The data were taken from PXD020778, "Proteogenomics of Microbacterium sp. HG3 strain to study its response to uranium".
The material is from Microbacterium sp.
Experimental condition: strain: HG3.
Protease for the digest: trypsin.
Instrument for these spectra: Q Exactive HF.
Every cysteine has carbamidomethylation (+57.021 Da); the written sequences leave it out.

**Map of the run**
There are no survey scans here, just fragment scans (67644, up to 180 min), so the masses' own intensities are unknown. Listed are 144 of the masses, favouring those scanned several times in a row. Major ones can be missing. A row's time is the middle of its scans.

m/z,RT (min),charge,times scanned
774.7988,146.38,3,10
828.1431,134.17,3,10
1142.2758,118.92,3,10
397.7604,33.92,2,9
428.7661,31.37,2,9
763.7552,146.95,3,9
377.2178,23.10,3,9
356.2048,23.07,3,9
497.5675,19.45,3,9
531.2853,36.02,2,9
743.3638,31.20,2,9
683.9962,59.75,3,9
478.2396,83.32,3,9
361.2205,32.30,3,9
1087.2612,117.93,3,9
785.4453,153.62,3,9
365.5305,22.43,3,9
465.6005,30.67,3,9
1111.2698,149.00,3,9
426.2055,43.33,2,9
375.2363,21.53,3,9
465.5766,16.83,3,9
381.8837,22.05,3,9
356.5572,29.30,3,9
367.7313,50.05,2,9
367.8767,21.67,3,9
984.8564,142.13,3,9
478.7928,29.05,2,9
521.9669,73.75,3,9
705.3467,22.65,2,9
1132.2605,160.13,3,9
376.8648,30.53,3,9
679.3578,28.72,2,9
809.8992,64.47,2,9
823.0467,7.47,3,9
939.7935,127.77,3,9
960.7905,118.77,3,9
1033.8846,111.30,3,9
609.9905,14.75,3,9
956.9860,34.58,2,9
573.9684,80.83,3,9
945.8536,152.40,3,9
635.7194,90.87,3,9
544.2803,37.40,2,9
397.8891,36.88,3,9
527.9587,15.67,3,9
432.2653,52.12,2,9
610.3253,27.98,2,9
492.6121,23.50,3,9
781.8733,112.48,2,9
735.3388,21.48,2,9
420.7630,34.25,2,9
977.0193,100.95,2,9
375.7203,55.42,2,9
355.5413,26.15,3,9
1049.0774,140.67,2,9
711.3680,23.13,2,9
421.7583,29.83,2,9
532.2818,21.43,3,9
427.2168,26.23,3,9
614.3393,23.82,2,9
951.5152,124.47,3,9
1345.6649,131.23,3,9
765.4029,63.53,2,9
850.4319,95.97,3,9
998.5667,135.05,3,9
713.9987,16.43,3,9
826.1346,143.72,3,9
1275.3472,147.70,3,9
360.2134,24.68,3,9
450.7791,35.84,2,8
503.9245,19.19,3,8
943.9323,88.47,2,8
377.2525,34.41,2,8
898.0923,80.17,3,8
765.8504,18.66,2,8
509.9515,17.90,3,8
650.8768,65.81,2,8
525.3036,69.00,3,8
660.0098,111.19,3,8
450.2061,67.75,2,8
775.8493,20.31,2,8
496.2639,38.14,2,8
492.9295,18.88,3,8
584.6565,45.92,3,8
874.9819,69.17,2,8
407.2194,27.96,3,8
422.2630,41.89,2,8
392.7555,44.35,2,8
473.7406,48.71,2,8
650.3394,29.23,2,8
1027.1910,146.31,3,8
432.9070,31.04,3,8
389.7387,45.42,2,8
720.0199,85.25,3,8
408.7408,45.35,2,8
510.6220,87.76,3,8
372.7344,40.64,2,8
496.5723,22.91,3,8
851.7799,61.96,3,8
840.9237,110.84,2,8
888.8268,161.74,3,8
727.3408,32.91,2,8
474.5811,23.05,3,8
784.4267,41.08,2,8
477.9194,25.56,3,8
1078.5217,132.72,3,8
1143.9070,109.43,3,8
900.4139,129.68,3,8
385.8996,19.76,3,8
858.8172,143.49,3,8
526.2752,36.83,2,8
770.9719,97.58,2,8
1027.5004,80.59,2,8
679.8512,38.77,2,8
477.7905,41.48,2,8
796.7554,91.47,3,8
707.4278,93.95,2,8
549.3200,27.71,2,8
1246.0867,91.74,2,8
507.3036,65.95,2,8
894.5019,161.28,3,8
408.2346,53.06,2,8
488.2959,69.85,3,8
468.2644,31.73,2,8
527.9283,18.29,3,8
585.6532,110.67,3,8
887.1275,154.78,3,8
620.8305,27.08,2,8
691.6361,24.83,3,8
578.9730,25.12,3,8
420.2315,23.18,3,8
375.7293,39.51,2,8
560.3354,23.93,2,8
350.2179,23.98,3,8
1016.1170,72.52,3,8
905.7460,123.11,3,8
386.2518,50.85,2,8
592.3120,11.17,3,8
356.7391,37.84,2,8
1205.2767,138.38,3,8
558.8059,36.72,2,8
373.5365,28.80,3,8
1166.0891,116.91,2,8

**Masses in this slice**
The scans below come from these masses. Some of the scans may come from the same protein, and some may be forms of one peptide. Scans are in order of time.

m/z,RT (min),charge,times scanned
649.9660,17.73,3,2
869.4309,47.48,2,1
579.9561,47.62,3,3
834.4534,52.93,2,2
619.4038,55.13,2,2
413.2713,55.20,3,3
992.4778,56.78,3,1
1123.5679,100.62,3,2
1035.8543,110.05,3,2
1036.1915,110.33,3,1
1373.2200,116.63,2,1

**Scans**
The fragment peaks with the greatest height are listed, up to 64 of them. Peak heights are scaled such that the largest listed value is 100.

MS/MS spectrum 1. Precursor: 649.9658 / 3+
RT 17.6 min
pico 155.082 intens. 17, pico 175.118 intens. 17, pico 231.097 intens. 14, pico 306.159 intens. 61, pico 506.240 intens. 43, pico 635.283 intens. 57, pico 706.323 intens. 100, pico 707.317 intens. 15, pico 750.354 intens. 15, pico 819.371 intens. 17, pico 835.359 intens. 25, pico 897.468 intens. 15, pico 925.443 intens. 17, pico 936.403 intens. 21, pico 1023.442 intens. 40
Peak assignments: {"y1": 175.118, "y2": 306.159, "y4": 506.240, "y5": 635.283, "y6": 706.323, "y7": 835.359, "y8": 936.403, "y9": 1023.442, "b9": 925.443, "b7-NH3": 750.354, "internal TE": 231.097}
Best match: QQARPDASASTEAEAEMR
Estimated confidence: 0.90

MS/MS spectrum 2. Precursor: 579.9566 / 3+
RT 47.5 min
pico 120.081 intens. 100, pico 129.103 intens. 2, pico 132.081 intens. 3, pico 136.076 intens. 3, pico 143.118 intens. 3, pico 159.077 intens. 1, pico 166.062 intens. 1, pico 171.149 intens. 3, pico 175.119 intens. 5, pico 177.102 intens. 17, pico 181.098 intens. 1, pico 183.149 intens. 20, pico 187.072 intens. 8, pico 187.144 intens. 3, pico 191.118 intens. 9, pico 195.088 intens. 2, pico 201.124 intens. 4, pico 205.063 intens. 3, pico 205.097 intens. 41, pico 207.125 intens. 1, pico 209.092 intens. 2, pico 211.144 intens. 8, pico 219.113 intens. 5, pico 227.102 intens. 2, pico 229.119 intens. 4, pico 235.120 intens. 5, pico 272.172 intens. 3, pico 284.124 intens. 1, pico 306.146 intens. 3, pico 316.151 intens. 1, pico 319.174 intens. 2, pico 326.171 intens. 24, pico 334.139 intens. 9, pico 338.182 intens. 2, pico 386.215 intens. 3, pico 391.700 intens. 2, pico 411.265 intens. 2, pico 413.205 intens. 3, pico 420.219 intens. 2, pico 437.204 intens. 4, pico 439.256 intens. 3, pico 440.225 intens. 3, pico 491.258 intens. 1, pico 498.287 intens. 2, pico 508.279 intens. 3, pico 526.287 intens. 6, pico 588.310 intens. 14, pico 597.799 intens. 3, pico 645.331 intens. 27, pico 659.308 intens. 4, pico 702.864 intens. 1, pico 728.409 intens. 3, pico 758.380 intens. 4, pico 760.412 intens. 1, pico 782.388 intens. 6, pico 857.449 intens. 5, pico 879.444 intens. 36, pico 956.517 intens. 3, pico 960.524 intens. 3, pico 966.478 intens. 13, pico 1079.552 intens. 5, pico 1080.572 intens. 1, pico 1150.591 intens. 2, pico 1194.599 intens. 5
Peak assignments: {"y1": 175.119, "y3": 319.174, "y4": 420.219, "y5": 491.258, "y6": 588.310, "y7": 645.331, "y8": 782.388, "y8^2": 391.700, "y9": 879.444, "y9^2": 440.225, "y10": 966.478, "y11": 1079.552, "y12": 1194.599, "y12^2": 597.799, "y14^2": 702.864, "b2": 205.097, "b3": 334.139, "b6": 659.308, "y15-H2O^2": 758.380, "a2": 177.102, "a3": 306.146, "internal GE-CO": 159.077, "internal PL-CO": 183.149, "internal GE": 187.072, "internal HG": 195.088, "internal LS": 201.124, "internal PH-CO": 207.125, "internal EP-H2O": 209.092, "internal PL": 211.144, "internal EP": 227.102, "internal LD": 229.119, "internal PH": 235.120, "internal GEP": 284.124, "internal DLS": 316.151, "internal PLD": 326.171, "internal DLSP": 413.205, "internal PLDL": 439.256, "internal PLDLS": 526.287, "Imm-F": 120.081}
Best match: FGEPLDLSPHGPATSGR
Estimated confidence: 0.95
Close rivals: FGEPIDLSPHGPATSGR 0.05

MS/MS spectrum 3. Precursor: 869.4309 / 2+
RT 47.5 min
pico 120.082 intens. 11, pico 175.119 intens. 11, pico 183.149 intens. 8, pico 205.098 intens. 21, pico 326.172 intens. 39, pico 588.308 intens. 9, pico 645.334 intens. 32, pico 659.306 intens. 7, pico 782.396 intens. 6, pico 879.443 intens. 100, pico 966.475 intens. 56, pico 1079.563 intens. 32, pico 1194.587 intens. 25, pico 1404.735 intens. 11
The same neutral mass as scan 2, in a different charge state and at about the same time. The peaks in common include that scan's y1, y6, y7, y8, y9, y10, y11 and y12.
Peak assignments: {"y1": 175.119, "y6": 588.308, "y7": 645.334, "y8": 782.396, "y9": 879.443, "y10": 966.475, "y11": 1079.563, "y12": 1194.587, "y14": 1404.735, "b2": 205.098, "b6": 659.306, "internal PLD": 326.172, "Imm-F": 120.082}
Best match: FGEPLDLSPHGPATSGR
Estimated confidence: 0.95
Close rivals: FGEPIDLSPHGPATSGR 0.05

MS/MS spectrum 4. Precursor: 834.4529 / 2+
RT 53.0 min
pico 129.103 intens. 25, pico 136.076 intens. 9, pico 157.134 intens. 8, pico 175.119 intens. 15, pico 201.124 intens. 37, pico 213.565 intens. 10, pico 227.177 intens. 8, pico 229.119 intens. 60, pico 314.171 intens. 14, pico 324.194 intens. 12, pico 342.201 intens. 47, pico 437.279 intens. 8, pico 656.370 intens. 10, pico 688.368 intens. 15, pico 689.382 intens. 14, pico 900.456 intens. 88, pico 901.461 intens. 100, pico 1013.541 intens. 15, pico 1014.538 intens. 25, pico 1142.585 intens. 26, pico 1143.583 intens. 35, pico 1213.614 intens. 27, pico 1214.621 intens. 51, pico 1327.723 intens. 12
Peak assignments: {"y1": 175.119, "y6": 688.368, "y8": 900.456, "y9": 1013.541, "y10": 1142.585, "y11": 1213.614, "b2": 229.119, "b3": 342.201, "b3-H2O": 324.194, "b4-H2O": 437.279, "a2": 201.124, "internal LL": 227.177, "internal LAE": 314.171, "y8+i": 901.461, "y10+i": 1143.583}
Best match: EVLLAEIPDAEQGKR
Estimated confidence: 0.99

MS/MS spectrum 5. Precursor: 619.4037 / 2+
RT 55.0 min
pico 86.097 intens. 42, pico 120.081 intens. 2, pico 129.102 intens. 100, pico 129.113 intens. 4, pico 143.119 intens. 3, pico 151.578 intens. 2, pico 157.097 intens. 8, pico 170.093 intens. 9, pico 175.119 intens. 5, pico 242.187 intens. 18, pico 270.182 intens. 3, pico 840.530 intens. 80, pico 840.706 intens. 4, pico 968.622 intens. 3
Peak assignments: {"y1": 175.119, "y7": 840.530, "y8": 968.622, "b2": 157.097, "b3": 270.182, "a2": 129.102, "a3": 242.187, "Imm-L/I": 86.097, "Imm-R": 129.113}
Best match: GVLKPLIQLTR
Estimated confidence: 0.75
Close rivals: GVLKPLLQLTR 0.15

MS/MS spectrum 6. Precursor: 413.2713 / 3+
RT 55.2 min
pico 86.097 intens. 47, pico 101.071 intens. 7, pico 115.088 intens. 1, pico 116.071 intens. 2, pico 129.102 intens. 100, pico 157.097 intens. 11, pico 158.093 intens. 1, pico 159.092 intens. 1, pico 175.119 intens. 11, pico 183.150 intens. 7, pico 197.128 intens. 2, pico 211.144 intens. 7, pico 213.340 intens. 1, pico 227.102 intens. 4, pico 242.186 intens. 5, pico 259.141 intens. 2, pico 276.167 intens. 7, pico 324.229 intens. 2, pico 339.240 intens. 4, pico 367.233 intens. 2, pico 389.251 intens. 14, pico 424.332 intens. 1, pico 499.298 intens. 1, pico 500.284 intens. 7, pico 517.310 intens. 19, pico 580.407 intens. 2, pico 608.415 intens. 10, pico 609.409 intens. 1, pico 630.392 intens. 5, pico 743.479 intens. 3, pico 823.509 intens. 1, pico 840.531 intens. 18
Peak assignments: {"y1": 175.119, "y2": 276.167, "y3": 389.251, "y4": 517.310, "y5": 630.392, "y6": 743.479, "y7": 840.531, "b2": 157.097, "b6": 608.415, "y1-NH3": 158.093, "y2-NH3": 259.141, "y4-H2O": 499.298, "y4-NH3": 500.284, "y7-NH3": 823.509, "a2": 129.102, "a3": 242.186, "internal PL-CO": 183.150, "internal PL": 211.144, "internal PLI": 324.229, "internal LKP": 339.240, "Imm-L/I": 86.097, "Imm-Q": 101.071}
Best match: GVLKPLIQLTR
Estimated confidence: 0.80
Close rivals: GVLKPLLQLTR 0.15

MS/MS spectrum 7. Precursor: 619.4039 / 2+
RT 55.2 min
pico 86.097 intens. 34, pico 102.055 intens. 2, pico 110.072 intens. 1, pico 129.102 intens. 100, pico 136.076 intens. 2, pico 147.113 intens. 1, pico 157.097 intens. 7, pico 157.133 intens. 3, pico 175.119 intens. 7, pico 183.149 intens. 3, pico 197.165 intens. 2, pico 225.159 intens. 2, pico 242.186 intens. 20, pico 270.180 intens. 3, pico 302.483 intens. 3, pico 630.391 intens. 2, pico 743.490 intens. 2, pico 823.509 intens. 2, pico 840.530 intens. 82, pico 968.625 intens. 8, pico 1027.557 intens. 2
Peak assignments: {"y1": 175.119, "y5": 630.391, "y7": 840.530, "y8": 968.625, "b2": 157.097, "b3": 270.180, "y7-NH3": 823.509, "a2": 129.102, "a3": 242.186, "Imm-L/I": 86.097}
Best match: GVLKPLIQLTR
Estimated confidence: 0.80
Close rivals: GVLKPLLQLTR 0.15

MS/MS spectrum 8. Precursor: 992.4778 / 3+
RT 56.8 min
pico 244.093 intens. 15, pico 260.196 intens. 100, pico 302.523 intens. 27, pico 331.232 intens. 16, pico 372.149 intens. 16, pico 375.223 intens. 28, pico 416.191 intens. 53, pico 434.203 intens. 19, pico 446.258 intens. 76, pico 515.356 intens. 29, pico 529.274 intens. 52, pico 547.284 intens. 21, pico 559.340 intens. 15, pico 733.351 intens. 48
Peak assignments: {"y2": 260.196, "y3": 331.232, "y5": 515.356, "b3": 244.093, "b5": 372.149}
Best match: GADGAWGLATEDEGRRPQTTM[+15.9949]EDLAALK
Estimated confidence: 0.60

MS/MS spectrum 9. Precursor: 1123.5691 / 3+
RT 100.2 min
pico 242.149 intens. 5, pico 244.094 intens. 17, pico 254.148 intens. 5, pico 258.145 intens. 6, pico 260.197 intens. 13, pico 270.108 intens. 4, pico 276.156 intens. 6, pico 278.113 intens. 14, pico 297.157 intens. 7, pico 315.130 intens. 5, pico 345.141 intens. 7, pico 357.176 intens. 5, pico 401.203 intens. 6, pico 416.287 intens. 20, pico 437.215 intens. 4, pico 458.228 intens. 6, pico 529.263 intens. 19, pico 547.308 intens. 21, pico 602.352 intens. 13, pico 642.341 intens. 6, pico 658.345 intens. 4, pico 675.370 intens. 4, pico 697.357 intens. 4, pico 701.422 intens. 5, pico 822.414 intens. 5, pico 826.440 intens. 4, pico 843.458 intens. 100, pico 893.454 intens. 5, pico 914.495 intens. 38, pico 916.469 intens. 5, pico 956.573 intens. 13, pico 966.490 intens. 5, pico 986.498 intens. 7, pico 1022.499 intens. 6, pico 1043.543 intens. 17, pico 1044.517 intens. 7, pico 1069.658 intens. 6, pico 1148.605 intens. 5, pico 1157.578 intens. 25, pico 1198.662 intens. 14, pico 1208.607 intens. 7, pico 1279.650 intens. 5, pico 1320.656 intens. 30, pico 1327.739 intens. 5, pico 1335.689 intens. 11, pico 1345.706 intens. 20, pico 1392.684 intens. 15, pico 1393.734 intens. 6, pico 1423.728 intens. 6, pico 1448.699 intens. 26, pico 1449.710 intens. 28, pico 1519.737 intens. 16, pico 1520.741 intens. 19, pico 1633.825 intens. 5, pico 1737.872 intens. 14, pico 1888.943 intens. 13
Peak assignments: {"y2": 276.156, "y5": 547.308, "y6": 675.370, "y8": 843.458, "y9": 914.495, "y10": 1043.543, "y11": 1157.578, "y12": 1320.656, "y14": 1448.699, "y15": 1519.737, "b4": 401.203, "b5": 529.263, "b6": 642.341, "y2-H2O": 258.145, "y6-NH3": 658.345, "y8-NH3": 826.440, "b18-H2O^2": 916.469, "internal QI": 242.149, "internal DQ": 244.094, "internal YN": 278.113, "internal PAQ": 297.157, "internal GQE": 315.130, "internal TDQ": 345.141, "internal DQI": 357.176, "internal TDQI": 458.228, "y14+i": 1449.710, "y15+i": 1520.741}
Best match: LATDQIMAAIHGLSGQELAGAYNEAPAQGTIEK
Estimated confidence: 0.90

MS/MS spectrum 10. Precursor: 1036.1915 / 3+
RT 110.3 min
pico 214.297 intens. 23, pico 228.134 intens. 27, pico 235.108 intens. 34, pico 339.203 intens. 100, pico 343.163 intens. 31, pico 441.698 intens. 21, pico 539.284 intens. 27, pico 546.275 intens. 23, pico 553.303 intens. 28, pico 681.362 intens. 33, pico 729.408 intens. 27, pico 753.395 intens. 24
Peak assignments: {"y6": 729.408, "b3": 228.134, "b4": 343.163, "b6": 553.303, "b7": 681.362, "internal PLQ": 339.203, "internal PLQAE": 539.284}
Best match: AGVDPLQAEIDEVILGAANQAGEDNRNVAR via the M+1 peak
Estimated confidence: 0.50

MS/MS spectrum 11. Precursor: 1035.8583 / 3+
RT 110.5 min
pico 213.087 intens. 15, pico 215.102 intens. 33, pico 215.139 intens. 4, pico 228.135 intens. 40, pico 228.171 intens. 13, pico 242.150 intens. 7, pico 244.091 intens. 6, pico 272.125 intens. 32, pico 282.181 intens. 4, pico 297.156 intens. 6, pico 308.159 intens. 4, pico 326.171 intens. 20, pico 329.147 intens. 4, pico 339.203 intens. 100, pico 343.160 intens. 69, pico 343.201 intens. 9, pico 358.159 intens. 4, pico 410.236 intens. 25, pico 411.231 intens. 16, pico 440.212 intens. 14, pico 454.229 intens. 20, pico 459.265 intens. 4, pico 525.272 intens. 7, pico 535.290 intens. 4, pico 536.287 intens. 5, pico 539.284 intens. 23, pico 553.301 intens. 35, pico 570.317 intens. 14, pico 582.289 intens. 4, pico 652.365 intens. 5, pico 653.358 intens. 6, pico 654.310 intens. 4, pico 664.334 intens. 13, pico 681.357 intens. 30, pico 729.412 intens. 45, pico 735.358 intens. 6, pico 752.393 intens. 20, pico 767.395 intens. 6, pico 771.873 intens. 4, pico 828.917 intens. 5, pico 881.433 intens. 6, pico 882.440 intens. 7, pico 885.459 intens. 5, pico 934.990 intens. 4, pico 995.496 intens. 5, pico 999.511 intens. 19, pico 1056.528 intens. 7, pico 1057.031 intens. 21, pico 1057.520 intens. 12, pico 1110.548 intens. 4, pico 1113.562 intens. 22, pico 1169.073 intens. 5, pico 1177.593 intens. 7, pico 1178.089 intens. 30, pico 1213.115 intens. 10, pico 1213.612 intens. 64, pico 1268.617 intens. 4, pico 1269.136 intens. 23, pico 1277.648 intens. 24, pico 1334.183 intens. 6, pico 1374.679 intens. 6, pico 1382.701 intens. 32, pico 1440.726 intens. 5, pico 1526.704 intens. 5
Peak assignments: {"y4": 459.265, "y6": 729.412, "y15^2": 771.873, "y20^2": 1056.528, "y22^2": 1177.593, "y23^2": 1213.115, "b3": 228.135, "b4": 343.160, "b5": 440.212, "b6": 553.301, "b7": 681.357, "b8": 752.393, "b9": 881.433, "y22-NH3^2": 1169.073, "y24-NH3^2": 1268.617, "b6-H2O": 535.290, "b7-NH3": 664.334, "b8-NH3": 735.358, "a7": 653.358, "internal LGA": 242.150, "internal GVD": 272.125, "internal DPL": 326.171, "internal QAE": 329.147, "internal PLQ": 339.203, "internal EID": 358.159, "internal DPLQ": 454.229, "internal PLQAE": 539.284, "internal PLQAEI": 652.365}
Best match: AGVDPLQAEIDEVILGAANQAGEDNRNVAR
Estimated confidence: 0.90

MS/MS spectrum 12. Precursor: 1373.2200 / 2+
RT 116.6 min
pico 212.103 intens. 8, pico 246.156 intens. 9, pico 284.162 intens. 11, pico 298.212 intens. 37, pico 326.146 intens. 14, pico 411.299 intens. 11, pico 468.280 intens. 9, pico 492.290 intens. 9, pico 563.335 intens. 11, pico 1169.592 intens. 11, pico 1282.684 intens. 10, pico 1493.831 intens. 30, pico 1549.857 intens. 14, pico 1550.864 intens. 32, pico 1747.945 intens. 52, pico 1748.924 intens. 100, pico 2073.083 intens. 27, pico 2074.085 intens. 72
Peak assignments: {"y2": 246.156, "y4": 492.290, "y5": 563.335, "y11": 1169.592, "y12": 1282.684, "y15": 1549.857, "y17": 1747.945, "y20": 2074.085, "b3": 298.212, "b4": 411.299, "internal PN": 212.103}
Best match: AIILCTPNN[+0.9840]PTGPIITSAEFAAFVAR
Estimated confidence: 0.45
Close rivals: AIILCTPN[+0.9840]NPTGPIITSAEFAAFVAR 0.30; AIILCTPNNPTGPIITSAEFAAFVAR via the M+1 peak 0.10

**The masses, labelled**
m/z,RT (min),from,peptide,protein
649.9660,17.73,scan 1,QQARPDASASTEAEAEMR,-
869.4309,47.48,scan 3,FGEPLDLSPHGPATSGR,1-acyl-sn-glycerol-3-phosphate acyltransferase (A0ACD4B290)
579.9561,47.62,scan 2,FGEPLDLSPHGPATSGR,1-acyl-sn-glycerol-3-phosphate acyltransferase (A0ACD4B290)
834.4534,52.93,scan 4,EVLLAEIPDAEQGKR,-
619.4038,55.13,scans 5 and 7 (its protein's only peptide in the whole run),GVLKPLIQLTR (I or L uncertain),Epimerase (A0A4Y4B649) (rests on one peptide)
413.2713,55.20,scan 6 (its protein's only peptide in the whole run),GVLKPLIQLTR (I or L uncertain),Epimerase (A0A4Y4B649) (rests on one peptide)
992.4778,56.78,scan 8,GADGAWGLATEDEGRRPQTTM[+15.9949]EDLAALK (uncertain),-
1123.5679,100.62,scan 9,LATDQIMAAIHGLSGQELAGAYNEAPAQGTIEK,1-acyl-sn-glycerol-3-phosphate acyltransferase (A0ACD4B290)
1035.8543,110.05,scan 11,AGVDPLQAEIDEVILGAANQAGEDNRNVAR,-
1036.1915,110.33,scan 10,AGVDPLQAEIDEVILGAANQAGEDNRNVAR via the M+1 peak (uncertain),-
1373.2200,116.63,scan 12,AIILCTPNN[+0.9840]PTGPIITSAEFAAFVAR (uncertain),-

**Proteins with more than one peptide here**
- Scans 2, 3 and 9: 2 peptides of 1-acyl-sn-glycerol-3-phosphate acyltransferase (NMQ05_10675, A0ACD4B290, Microbacterium maritypicum). These scans cover residues 203-219 and 223-255 of its 265 residues.